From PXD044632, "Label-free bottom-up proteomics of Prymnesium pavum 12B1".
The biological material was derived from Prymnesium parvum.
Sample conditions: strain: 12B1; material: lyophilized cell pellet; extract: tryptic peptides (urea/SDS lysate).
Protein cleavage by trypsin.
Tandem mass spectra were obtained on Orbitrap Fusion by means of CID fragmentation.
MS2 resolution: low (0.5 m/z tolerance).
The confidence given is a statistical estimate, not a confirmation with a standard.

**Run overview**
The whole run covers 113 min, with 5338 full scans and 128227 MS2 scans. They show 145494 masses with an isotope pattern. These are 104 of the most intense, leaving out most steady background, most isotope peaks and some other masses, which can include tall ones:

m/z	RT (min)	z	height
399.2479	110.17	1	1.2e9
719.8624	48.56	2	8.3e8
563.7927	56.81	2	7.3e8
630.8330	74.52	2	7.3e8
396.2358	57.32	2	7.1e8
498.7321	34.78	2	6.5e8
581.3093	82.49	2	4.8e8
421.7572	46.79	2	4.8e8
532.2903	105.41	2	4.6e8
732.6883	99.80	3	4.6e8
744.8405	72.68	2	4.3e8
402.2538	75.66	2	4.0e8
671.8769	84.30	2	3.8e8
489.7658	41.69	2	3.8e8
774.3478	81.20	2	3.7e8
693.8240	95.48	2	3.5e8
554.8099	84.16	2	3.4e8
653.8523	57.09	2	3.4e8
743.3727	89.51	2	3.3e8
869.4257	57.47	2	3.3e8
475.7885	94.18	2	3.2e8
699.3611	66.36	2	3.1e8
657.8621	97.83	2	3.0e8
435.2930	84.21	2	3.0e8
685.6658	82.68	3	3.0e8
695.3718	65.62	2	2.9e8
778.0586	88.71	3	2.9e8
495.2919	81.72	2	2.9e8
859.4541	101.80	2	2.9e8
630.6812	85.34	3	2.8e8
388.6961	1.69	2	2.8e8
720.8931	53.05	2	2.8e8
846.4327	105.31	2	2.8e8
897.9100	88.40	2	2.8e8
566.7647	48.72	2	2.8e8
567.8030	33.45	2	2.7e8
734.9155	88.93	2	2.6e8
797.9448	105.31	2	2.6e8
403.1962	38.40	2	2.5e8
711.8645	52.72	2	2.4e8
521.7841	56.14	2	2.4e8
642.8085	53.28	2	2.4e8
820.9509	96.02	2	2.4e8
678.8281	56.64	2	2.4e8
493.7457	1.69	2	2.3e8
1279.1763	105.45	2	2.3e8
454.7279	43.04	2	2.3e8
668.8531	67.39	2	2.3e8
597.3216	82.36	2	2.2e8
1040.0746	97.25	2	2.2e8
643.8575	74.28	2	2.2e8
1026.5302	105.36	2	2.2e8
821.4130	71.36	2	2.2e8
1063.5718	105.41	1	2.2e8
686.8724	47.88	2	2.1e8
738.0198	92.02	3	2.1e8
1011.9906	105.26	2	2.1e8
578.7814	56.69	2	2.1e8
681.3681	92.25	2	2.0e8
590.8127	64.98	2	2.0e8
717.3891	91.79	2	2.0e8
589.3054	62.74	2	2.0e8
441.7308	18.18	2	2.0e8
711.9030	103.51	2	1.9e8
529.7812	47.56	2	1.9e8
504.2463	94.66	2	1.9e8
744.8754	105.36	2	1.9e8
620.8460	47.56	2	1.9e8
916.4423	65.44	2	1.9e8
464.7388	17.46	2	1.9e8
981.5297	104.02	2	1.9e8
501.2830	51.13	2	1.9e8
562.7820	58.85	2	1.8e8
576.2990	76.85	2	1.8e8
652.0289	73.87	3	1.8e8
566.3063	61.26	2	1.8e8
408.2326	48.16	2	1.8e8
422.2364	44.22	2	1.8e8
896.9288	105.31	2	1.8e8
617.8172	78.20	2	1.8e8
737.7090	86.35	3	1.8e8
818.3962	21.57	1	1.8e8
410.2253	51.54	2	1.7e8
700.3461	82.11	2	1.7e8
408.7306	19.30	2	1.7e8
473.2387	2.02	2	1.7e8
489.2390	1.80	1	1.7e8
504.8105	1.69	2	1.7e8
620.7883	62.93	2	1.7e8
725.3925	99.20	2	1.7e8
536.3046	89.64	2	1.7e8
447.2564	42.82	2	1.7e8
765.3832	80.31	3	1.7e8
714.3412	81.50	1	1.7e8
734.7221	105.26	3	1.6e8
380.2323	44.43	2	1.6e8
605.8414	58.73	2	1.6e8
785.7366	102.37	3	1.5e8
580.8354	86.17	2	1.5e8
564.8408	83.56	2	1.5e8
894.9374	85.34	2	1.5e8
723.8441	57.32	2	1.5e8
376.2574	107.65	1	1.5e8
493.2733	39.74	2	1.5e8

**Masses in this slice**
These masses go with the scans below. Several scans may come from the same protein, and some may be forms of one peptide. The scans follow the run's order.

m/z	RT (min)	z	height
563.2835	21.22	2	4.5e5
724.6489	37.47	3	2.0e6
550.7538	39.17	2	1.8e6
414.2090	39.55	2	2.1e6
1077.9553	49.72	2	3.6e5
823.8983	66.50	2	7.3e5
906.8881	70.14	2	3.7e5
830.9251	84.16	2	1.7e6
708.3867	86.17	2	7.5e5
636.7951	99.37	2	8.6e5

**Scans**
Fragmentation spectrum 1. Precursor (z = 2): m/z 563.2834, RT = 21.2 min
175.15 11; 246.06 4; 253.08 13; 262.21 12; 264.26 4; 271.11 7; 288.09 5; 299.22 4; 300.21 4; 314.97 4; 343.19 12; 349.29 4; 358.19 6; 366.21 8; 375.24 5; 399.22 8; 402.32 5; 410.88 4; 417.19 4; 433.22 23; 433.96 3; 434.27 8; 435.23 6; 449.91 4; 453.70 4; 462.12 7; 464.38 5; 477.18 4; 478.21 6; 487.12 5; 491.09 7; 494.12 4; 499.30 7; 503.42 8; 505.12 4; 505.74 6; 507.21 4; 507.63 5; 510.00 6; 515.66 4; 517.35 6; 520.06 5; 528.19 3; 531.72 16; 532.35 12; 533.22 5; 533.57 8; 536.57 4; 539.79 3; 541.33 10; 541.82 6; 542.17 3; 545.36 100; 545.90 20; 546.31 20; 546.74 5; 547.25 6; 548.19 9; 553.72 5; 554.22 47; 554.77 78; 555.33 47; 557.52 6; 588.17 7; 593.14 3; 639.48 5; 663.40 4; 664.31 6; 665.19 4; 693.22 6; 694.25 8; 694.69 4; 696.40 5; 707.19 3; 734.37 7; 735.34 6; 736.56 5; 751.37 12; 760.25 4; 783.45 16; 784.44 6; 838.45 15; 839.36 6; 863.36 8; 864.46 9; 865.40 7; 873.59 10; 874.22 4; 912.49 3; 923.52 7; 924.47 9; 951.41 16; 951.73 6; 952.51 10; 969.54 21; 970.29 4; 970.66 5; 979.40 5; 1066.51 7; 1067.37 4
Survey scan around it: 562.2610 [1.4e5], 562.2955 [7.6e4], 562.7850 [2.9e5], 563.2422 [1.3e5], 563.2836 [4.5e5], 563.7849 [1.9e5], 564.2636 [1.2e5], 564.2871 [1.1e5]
Annotated peaks: 175.15 is y1 | 343.19 is b3 | 358.19 is y3-NH3 | 375.24 is y3 | 402.32 is a4 | 554.77 is parent-H2O 2+ | 696.40 is y6 | 734.37 is b7-NH3 | 751.37 is b7 | 783.45 is y7 | 784.44 is y7 iso1 | 838.45 is b8 | 839.36 is b8 iso1 | 912.49 is y8 | 951.41 is b9 | 969.54 is y9
Match: RGESGTYSLR
Estimated probability: 99%
Protein: Procollagen-proline 4-dioxygenase (AB1Y20_004276, A0AB34J8P0)

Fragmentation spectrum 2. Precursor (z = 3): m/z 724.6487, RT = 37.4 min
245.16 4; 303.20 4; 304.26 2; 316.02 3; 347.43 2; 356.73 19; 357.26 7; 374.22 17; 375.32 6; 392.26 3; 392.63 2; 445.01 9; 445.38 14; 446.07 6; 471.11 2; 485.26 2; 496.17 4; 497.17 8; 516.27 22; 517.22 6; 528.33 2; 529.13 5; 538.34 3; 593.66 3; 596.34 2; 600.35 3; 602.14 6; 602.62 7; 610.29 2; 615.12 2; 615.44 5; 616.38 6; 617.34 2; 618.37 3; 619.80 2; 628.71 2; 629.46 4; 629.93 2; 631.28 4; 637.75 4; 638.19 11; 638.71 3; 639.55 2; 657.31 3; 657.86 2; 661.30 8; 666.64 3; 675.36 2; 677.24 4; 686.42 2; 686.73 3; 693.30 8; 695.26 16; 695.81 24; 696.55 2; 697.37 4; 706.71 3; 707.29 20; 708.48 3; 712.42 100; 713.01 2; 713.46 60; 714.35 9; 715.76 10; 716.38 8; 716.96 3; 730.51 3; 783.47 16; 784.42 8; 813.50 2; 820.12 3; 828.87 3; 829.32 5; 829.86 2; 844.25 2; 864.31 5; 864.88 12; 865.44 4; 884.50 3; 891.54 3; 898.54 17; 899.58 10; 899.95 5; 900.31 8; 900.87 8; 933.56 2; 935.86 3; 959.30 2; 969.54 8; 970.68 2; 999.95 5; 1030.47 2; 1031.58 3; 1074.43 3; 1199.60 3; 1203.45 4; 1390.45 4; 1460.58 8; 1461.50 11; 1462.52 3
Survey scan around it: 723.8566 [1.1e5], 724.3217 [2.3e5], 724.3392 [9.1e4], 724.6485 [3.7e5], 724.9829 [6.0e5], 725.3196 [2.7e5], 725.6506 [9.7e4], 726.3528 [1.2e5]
Annotated peaks: 303.20 is y2 | 356.73 is y7 2+ | 374.22 is y3 | 375.32 is y3 iso1 | 445.38 is y4 | 485.26 is y10 2+ | 516.27 is y5 | 517.22 is y5 iso1 | 600.35 is b5 | 615.44 is y6 | 638.19 is b11 2+ | 695.26 is b12 2+ | 712.42 is y7 | 783.47 is y8 | 784.42 is y8 iso1 | 828.87 is b15 2+ | 898.54 is y9 | 899.58 is y9 iso1 | 899.95 is b17 2+ | 959.30 is b8 | 969.54 is y10 | 970.68 is y10 iso1 | 1074.43 is b9 | 1203.45 is b10 | 1460.58 is b13
Match: QRDEAEDDDEADAPVAAAQR
Estimated probability: 99%
Protein: SAP domain-containing protein (AB1Y20_007816, A0AB34IUX6)

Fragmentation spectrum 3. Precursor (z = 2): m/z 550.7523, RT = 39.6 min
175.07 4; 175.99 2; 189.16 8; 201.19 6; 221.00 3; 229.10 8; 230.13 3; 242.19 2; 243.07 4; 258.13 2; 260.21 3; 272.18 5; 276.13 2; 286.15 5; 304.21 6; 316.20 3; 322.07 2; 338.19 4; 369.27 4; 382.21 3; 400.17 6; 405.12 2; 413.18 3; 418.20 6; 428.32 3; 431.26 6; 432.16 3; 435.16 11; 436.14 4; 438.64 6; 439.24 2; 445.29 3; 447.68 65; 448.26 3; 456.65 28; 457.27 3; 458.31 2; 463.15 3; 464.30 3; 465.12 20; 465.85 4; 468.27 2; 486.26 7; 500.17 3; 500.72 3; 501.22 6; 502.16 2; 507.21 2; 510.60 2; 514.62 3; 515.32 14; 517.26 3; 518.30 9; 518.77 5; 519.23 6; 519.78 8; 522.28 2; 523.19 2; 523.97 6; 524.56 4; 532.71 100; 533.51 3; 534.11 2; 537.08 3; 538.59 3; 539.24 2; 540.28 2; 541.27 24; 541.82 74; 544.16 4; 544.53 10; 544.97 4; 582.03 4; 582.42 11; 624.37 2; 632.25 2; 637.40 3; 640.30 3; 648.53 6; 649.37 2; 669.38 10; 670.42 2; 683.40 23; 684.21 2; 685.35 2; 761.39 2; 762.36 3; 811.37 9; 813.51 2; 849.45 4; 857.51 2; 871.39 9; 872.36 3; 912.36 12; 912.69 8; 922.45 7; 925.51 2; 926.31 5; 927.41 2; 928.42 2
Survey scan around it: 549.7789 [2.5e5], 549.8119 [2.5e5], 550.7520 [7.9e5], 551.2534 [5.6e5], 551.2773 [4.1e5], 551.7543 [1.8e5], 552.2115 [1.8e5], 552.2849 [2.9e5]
Annotated peaks: 175.07 is y1 | 189.16 is b2 | 272.18 is b3-H2O | 304.21 is y2 | 400.17 is b4-H2O | 435.16 is y3 | 436.14 is y3 iso1 | 447.68 is y7-H2O 2+ | 456.65 is y7 2+ | 541.82 is parent-H2O 2+ | 582.42 is y4 | 683.40 is y5 | 684.21 is y5 iso1 | 811.37 is y6 | 912.36 is y7
Match: TSTQTFMER
Estimated probability: 99%
Protein: Procollagen-proline 4-dioxygenase (AB1Y20_004276, A0AB34J8P0)

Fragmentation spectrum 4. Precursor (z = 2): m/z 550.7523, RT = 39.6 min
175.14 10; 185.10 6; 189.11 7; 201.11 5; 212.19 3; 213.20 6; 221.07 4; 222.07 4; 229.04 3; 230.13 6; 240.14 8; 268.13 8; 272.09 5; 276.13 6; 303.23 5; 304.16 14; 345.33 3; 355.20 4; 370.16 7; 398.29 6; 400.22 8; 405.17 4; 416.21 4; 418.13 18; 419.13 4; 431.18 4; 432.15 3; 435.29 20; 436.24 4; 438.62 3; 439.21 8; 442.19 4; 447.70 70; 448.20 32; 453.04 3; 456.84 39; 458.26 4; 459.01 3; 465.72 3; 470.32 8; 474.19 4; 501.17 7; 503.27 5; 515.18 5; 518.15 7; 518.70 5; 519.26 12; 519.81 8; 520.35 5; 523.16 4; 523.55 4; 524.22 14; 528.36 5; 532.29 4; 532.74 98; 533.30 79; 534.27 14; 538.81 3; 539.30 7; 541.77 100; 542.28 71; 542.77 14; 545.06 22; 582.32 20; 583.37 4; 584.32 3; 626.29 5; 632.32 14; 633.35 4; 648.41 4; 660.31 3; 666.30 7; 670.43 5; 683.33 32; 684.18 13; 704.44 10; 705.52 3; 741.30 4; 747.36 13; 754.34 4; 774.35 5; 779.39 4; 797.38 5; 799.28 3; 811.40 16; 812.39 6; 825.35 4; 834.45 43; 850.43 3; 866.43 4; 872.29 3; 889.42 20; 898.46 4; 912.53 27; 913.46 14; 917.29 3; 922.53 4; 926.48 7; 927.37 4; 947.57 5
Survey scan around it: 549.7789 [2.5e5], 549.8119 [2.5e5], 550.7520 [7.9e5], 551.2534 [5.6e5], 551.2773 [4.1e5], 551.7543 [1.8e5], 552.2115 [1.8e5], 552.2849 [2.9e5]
Same precursor as scan 3 and at about the same time. Recurring here: that scan's y1, y2, y3, y4, y5, y6, y7 and y7 2+.
Annotated peaks: 175.14 is y1 | 189.11 is b2 | 272.09 is b3-H2O | 304.16 is y2 | 400.22 is b4-H2O | 418.13 is b4 | 419.13 is b4 iso1 | 435.29 is y3 | 436.24 is y3 iso1 | 456.84 is y7 2+ | 519.26 is b5 | 541.77 is parent-H2O 2+ | 582.32 is y4 | 583.37 is y4 iso1 | 648.41 is b6-H2O | 683.33 is y5 | 684.18 is y5 iso1 | 779.39 is b7-H2O | 797.38 is b7 | 811.40 is y6 | 812.39 is y6 iso1 | 912.53 is y7 | 913.46 is y7 iso1 | 926.48 is b8 | 927.37 is b8 iso1
Match: TSTQTFMER
Estimated probability: 99%
Protein: Procollagen-proline 4-dioxygenase (AB1Y20_004276, A0AB34J8P0)

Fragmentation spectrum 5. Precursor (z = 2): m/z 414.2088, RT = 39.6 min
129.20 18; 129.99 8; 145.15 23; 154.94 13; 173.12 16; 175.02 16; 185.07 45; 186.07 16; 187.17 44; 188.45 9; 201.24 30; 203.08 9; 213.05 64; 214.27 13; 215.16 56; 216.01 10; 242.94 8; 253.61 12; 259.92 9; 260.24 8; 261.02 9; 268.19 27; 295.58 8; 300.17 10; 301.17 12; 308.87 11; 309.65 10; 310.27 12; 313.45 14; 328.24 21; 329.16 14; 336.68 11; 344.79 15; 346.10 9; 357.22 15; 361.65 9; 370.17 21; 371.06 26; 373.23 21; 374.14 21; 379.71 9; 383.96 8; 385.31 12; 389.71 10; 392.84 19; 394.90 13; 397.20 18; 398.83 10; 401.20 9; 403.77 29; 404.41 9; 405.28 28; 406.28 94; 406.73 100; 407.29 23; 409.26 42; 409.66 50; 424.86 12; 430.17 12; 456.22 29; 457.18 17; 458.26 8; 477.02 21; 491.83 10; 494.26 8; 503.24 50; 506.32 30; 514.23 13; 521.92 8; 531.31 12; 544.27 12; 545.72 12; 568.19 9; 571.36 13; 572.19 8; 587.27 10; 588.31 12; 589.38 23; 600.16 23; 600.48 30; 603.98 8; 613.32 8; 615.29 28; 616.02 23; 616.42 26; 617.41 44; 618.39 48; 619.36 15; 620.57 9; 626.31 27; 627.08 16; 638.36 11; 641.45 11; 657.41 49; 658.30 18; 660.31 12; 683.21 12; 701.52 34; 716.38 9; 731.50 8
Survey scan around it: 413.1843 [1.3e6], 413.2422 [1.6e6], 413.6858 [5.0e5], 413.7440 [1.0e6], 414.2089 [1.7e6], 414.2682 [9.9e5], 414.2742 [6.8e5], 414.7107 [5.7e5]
Annotated peaks: no assignments
Match: no reliable match

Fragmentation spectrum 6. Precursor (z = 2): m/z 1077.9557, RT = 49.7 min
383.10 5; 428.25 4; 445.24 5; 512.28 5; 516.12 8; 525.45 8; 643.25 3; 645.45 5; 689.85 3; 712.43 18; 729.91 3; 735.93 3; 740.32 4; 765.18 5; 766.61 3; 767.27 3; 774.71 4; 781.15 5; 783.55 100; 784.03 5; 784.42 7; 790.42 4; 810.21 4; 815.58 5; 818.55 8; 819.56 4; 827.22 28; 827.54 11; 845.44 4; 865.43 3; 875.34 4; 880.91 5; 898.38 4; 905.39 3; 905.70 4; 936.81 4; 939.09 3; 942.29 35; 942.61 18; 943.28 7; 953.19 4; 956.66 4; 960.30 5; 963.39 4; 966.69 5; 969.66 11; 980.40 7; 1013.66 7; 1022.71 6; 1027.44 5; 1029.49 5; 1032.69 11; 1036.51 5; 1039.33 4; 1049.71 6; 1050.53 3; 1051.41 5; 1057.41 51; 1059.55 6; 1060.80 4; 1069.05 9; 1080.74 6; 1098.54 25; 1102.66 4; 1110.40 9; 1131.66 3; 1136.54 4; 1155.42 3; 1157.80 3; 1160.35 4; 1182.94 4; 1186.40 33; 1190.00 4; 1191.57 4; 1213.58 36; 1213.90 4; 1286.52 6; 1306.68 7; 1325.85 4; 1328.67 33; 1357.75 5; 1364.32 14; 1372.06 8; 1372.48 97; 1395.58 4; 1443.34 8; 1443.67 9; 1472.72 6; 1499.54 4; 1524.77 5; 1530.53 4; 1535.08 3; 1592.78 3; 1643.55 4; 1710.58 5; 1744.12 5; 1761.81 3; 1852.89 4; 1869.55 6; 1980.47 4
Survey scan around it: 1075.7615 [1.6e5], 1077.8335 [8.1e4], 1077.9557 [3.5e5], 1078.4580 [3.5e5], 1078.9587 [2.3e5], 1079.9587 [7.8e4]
Compared with scan 2, this peptide measures about 17.03 Da lighter. Recurring here: that scan's y4, y5, y8, y9 and y10. Moved by the same mass: that scan's b8 to 942.29, b9 to 1057.41, b10 to 1186.40, b13 to 1443.34.
Annotated peaks: 383.10 is b3 | 428.25 is y4-NH3 | 445.24 is y4 | 512.28 is b4 | 516.12 is y5 | 712.43 is y7 or b6 | 783.55 is y8 | 810.21 is b7-NH3 | 827.22 is b7 | 898.38 is y9 | 942.29 is b8 | 969.66 is y10 | 1029.49 is a9 | 1039.33 is b9-H2O | 1057.41 is b9 | 1069.05 is parent-H2O 2+ | 1098.54 is y11 | 1186.40 is b10 | 1213.58 is y12 | 1328.67 is y13 | 1372.48 is b12 | 1443.34 is b13 | 1443.67 is y14 | 1710.58 is b16 | 1852.89 is b18
Match: (pyro)-QRDEAEDDDEADAPVAAAQR
Estimated probability: 99%
Protein: SAP domain-containing protein (AB1Y20_007816, A0AB34IUX6)

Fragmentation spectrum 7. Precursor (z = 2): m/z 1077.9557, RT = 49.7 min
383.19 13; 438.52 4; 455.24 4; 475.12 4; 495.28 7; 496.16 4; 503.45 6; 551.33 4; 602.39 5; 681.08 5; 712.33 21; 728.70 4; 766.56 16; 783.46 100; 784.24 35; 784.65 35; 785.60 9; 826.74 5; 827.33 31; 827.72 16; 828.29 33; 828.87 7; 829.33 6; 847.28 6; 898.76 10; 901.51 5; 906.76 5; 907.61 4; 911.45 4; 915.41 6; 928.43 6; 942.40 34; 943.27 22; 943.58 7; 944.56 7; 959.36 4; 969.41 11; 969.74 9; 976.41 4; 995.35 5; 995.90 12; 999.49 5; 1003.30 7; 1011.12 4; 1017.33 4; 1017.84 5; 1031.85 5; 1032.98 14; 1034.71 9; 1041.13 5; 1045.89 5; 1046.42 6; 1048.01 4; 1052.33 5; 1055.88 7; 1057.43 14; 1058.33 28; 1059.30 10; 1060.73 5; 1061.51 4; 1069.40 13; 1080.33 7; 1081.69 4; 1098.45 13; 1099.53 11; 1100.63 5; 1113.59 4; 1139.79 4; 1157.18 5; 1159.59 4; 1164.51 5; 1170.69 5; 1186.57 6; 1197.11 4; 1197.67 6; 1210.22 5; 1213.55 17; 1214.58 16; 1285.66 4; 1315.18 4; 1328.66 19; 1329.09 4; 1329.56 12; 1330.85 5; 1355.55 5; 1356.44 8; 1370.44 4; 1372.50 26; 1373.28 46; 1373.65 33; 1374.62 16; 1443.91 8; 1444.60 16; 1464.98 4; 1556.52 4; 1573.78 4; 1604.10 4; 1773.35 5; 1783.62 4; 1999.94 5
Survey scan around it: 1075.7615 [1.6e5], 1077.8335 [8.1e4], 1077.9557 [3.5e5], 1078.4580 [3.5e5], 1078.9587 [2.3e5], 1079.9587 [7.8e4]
The same precursor as scan 6 and at about the same time. Shared peaks include that scan's b9, b10, b12, y8, y10, y11, y12 and y13.
Annotated peaks: 383.19 is b3 | 495.28 is b4-NH3 | 712.33 is b6 | 783.46 is y8 | 827.33 is b7 | 942.40 is b8 | 943.27 is b8 iso1 | 944.56 is y18 2+ | 969.41 is y10 | 1057.43 is b9 | 1098.45 is y11 | 1099.53 is y11 iso1 | 1186.57 is b10 | 1213.55 is y12 | 1328.66 is y13 | 1355.55 is b12-NH3 | 1372.50 is b12
Match: (pyro)-QRDEAEDDDEADAPVAAAQR
Estimated probability: 99%
Protein: SAP domain-containing protein (AB1Y20_007816, A0AB34IUX6)

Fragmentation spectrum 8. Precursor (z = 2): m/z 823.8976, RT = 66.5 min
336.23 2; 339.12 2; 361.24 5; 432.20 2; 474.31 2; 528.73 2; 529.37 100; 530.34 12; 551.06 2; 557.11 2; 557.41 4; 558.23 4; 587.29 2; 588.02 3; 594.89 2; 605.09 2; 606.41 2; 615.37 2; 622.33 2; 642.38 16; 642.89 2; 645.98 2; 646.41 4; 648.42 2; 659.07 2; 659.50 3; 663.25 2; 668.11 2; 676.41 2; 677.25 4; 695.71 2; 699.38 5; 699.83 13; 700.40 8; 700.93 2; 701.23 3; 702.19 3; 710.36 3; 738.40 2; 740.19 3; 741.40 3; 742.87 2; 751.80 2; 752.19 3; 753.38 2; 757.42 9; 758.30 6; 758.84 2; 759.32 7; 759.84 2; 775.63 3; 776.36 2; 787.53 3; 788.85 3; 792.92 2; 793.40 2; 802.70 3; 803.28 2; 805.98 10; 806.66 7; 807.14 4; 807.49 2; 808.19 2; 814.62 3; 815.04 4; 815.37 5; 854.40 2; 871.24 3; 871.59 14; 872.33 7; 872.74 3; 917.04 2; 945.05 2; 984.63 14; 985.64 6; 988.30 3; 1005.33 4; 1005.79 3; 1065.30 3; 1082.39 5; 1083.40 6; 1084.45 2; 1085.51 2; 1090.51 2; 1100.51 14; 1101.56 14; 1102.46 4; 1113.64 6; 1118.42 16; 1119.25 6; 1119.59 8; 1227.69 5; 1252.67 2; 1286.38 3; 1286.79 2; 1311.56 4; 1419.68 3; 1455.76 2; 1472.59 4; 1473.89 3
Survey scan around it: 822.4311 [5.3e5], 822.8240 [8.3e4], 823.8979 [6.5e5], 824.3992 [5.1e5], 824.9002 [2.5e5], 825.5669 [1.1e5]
Annotated peaks: 361.24 is y3 | 529.37 is y5 | 530.34 is y5 iso1 | 642.38 is y6 | 646.41 is b7-NH3 | 663.25 is b7 | 757.42 is y7 | 759.32 is b8-NH3 | 776.36 is b8 | 871.59 is y8 | 872.33 is b9-H2O | 984.63 is y9 | 985.64 is y9 iso1 | 1090.51 is a11 | 1100.51 is b11-H2O | 1101.56 is b11-NH3 | 1102.46 is b11-NH3 iso1 | 1113.64 is y10 | 1118.42 is b11 | 1119.25 is b11 iso1 | 1227.69 is y11 | 1455.76 is b15-NH3
Match: GSTSSNELNDLPASVR
Estimated probability: 99%
Protein: Thioredoxin domain-containing protein (AB1Y20_009845, A0AB34K548)

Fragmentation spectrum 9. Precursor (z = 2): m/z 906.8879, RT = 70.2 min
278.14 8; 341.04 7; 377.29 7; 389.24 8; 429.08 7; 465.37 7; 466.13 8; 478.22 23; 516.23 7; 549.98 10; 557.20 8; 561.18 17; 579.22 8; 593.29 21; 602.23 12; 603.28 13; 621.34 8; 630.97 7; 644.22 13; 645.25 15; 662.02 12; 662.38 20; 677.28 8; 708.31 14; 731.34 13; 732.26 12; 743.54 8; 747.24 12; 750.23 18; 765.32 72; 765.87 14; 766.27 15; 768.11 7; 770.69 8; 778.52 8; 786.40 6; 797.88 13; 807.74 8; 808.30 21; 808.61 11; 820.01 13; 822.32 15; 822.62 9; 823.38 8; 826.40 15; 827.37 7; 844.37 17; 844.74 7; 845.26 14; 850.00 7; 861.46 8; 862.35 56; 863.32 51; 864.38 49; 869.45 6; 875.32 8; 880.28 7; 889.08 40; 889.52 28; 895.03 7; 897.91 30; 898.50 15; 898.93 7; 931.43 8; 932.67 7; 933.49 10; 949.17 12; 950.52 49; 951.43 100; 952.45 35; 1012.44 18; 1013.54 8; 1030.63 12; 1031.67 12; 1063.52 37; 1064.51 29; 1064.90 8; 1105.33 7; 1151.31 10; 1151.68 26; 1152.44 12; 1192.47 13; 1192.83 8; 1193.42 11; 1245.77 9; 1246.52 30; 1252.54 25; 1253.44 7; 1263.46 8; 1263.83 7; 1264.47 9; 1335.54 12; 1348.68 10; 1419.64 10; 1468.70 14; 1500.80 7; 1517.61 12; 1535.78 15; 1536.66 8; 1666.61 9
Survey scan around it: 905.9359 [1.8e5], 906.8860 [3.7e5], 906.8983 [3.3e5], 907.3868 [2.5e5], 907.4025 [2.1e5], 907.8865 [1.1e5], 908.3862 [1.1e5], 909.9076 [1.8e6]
Annotated peaks: 561.18 is b5 | 593.29 is y5 | 644.22 is b6-H2O | 662.38 is b6 | 708.31 is y6 | 731.34 is b7-H2O | 765.32 is y7 | 844.37 is b8-H2O | 862.35 is b8 | 864.38 is y8 | 897.91 is parent-H2O 2+ | 931.43 is b9-H2O | 951.43 is y9 | 952.45 is y9 iso1 | 1064.51 is y10 | 1151.68 is y11 | 1192.47 is a12 | 1252.54 is y12 | 1253.44 is y12 iso1 | 1348.68 is y13-NH3 | 1666.61 is b16
Match: DC(cam)GDLTSLSVGDTC(cam)QGK
Estimated probability: 99%
Protein: Uncharacterized protein (AB1Y20_014752, A0AB34IE93)

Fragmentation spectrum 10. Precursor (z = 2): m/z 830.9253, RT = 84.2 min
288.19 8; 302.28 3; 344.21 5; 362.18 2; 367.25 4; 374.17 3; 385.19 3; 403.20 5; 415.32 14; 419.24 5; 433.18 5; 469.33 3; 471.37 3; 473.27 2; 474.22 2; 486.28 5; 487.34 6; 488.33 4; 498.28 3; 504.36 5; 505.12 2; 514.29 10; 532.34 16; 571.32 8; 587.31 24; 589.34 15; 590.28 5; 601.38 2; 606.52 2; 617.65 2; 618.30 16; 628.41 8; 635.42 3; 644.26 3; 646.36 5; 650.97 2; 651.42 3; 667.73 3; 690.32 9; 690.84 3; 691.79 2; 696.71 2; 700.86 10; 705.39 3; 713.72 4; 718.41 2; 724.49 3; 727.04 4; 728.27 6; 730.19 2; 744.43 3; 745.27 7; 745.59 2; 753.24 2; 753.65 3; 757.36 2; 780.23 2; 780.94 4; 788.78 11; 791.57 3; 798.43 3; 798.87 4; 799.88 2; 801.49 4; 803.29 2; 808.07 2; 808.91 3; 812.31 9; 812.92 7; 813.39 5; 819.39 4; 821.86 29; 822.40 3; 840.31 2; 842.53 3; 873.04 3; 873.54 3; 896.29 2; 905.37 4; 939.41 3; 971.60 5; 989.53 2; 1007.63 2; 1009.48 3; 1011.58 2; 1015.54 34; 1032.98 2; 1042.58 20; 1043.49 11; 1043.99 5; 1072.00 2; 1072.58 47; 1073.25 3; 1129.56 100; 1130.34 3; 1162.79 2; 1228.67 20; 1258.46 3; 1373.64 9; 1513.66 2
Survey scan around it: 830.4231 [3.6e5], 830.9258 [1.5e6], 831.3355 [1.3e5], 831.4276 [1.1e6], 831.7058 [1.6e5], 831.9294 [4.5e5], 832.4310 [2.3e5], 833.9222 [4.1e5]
Annotated peaks: 288.19 is y2 | 344.21 is b3-H2O | 362.18 is b3 | 385.19 is y3-H2O | 403.20 is y3 | 415.32 is b4-H2O | 433.18 is b4 | 504.36 is a5 | 514.29 is b5-H2O | 532.34 is b5 | 571.32 is b6-H2O or y5-H2O | 589.34 is y5 or b6 | 618.30 is a7 | 628.41 is b7-H2O | 646.36 is b7 | 690.32 is y6 | 700.86 is y14 2+ | 819.39 is y7 | 821.86 is parent-H2O 2+ | 842.53 is b9 | 971.60 is b10 | 1015.54 is y9 | 1072.58 is y10 | 1129.56 is y11 | 1228.67 is y12 | 1373.64 is b14
Match: LFTAVGGPVETDADLR
Estimated probability: 99%
Protein: Procollagen-proline 4-dioxygenase (AB1Y20_004276, A0AB34J8P0)

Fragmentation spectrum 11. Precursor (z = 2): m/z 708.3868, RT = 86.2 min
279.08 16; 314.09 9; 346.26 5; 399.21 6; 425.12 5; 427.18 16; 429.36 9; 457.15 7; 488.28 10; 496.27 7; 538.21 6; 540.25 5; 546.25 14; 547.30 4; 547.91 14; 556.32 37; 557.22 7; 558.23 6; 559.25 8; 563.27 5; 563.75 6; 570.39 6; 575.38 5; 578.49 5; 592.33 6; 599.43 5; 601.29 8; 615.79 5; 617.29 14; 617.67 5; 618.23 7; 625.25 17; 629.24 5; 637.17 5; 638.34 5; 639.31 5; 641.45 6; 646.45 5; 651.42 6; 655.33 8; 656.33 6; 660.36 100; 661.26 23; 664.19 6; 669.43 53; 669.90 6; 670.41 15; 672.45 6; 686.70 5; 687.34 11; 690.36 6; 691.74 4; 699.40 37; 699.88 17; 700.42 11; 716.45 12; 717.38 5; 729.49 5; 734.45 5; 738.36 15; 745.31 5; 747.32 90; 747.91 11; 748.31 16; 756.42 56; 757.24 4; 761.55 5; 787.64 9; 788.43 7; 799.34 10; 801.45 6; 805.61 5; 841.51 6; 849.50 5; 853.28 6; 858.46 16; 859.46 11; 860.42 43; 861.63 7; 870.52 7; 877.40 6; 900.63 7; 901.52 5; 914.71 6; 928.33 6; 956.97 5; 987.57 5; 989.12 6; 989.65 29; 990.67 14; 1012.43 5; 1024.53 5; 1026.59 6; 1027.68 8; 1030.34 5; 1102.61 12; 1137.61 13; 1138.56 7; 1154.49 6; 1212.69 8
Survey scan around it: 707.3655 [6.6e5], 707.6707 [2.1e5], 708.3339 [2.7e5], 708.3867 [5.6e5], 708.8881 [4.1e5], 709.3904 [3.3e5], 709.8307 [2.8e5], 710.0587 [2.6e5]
Annotated peaks: 314.09 is b3 | 399.21 is a4 | 427.18 is b4 | 538.21 is b5-H2O | 546.25 is y5-NH3 | 547.30 is y5-NH3 iso1 | 556.32 is b5 | 557.22 is b5 iso1 | 563.27 is y5 | 601.29 is y11 2+ | 651.42 is b6-H2O | 660.36 is y6 | 661.26 is y6 iso1 | 669.43 is b6 | 699.40 is parent-H2O 2+ | 729.49 is y7-H2O | 738.36 is b7-H2O | 747.32 is y7 | 756.42 is b7 | 757.24 is b7 iso1 | 860.42 is y8 | 989.65 is y9 | 990.67 is y9 iso1 | 1102.61 is y10
Match: VDVIELSPSTLSR
Estimated probability: 99%
Protein: Thioredoxin domain-containing protein (AB1Y20_009845, A0AB34K548)

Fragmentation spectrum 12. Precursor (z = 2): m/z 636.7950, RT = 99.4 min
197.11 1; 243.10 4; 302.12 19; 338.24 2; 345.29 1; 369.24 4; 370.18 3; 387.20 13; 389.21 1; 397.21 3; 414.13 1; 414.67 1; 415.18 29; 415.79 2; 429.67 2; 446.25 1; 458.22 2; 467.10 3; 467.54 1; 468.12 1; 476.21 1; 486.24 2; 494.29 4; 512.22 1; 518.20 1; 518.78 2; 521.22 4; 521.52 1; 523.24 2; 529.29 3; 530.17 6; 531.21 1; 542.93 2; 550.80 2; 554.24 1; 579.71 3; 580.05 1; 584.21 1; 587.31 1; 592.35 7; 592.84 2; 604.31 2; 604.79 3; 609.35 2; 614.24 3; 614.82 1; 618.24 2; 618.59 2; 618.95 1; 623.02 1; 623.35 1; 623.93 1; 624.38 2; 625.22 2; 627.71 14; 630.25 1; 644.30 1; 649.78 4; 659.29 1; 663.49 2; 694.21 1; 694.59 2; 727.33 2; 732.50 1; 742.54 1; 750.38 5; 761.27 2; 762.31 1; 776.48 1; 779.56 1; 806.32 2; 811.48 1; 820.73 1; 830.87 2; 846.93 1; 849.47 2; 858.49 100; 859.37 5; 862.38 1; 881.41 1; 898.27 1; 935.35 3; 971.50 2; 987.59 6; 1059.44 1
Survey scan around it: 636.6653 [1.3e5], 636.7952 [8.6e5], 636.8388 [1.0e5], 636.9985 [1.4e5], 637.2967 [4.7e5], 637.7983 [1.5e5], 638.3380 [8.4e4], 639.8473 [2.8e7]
Annotated peaks: 302.12 is b3 | 338.24 is y2 | 387.20 is a4 | 397.21 is b4-H2O | 415.18 is b4 | 429.67 is y6 2+ | 467.10 is y3 | 494.29 is b5-H2O | 550.80 is y8 2+ | 614.24 is y4 | 627.71 is parent-H2O 2+ | 761.27 is y5 | 762.31 is y5 iso1 | 806.32 is b7 | 858.49 is y6 | 859.37 is y6 iso1 | 935.35 is b8
Match: GDEIPFFEYR
Estimated probability: 99%
Protein: Uncharacterized protein (AB1Y20_014752, A0AB34IE93)

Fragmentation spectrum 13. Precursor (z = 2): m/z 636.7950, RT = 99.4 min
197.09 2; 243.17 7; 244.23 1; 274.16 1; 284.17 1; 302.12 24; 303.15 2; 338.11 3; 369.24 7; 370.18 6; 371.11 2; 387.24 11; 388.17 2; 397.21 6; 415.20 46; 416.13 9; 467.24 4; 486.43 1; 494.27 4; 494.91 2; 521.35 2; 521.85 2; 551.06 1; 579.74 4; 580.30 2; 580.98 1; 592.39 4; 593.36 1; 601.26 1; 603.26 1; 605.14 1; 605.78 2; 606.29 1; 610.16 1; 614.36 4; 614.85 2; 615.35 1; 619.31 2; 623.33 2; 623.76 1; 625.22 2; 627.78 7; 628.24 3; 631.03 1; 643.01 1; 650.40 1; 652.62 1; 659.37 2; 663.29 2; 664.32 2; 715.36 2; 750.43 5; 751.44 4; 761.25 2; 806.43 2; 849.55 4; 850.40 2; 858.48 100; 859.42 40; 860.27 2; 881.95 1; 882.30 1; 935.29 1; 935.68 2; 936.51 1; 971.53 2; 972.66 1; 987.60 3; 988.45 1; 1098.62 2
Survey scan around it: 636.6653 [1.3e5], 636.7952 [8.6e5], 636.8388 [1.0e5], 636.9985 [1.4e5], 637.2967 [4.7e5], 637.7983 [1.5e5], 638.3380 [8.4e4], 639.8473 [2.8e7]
Same precursor as scan 12 and at about the same time. The peaks in common include scan 12's b3, b4, b7, y2, y3, y4, y5 and y6.
Annotated peaks: 302.12 is b3 | 338.11 is y2 | 387.24 is a4 | 397.21 is b4-H2O | 415.20 is b4 | 416.13 is b4 iso1 | 467.24 is y3 | 494.27 is b5-H2O | 614.36 is y4 | 627.78 is parent-H2O 2+ | 761.25 is y5 | 806.43 is b7 | 858.48 is y6 | 859.42 is y6 iso1 | 971.53 is y7 | 972.66 is y7 iso1
Match: GDEIPFFEYR
Estimated probability: 99%
Protein: Uncharacterized protein (AB1Y20_014752, A0AB34IE93)

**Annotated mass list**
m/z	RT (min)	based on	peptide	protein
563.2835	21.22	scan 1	RGESGTYSLR	Procollagen-proline 4-dioxygenase (A0AB34J8P0)
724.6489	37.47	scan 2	QRDEAEDDDEADAPVAAAQR	SAP domain-containing protein (A0AB34IUX6)
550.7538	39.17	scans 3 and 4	TSTQTFMER	Procollagen-proline 4-dioxygenase (A0AB34J8P0)
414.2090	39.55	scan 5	unassigned	-
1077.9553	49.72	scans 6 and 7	(pyro)-QRDEAEDDDEADAPVAAAQR	SAP domain-containing protein (A0AB34IUX6)
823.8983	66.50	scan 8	GSTSSNELNDLPASVR	Thioredoxin domain-containing protein (A0AB34K548)
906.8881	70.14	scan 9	DC(cam)GDLTSLSVGDTC(cam)QGK	Uncharacterized protein (A0AB34IE93)
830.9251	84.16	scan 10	LFTAVGGPVETDADLR	Procollagen-proline 4-dioxygenase (A0AB34J8P0)
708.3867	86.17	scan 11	VDVIELSPSTLSR	Thioredoxin domain-containing protein (A0AB34K548)
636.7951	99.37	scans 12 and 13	GDEIPFFEYR	Uncharacterized protein (A0AB34IE93)

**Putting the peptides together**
- Scans 1, 3, 4 and 10: 3 peptides of Procollagen-proline 4-dioxygenase (AB1Y20_004276, A0AB34J8P0). These scans cover residues 152-161, 205-220 and 314-322 of its 539 residues.
- Scans 8 and 11: 2 peptides of Thioredoxin domain-containing protein (AB1Y20_009845, A0AB34K548). These scans cover residues 18-30 and 151-166 of its 297 residues.
- Scans 9, 12 and 13: 2 peptides of Uncharacterized protein (AB1Y20_014752, A0AB34IE93). These scans cover residues 17-33 and 210-219 of its 328 residues.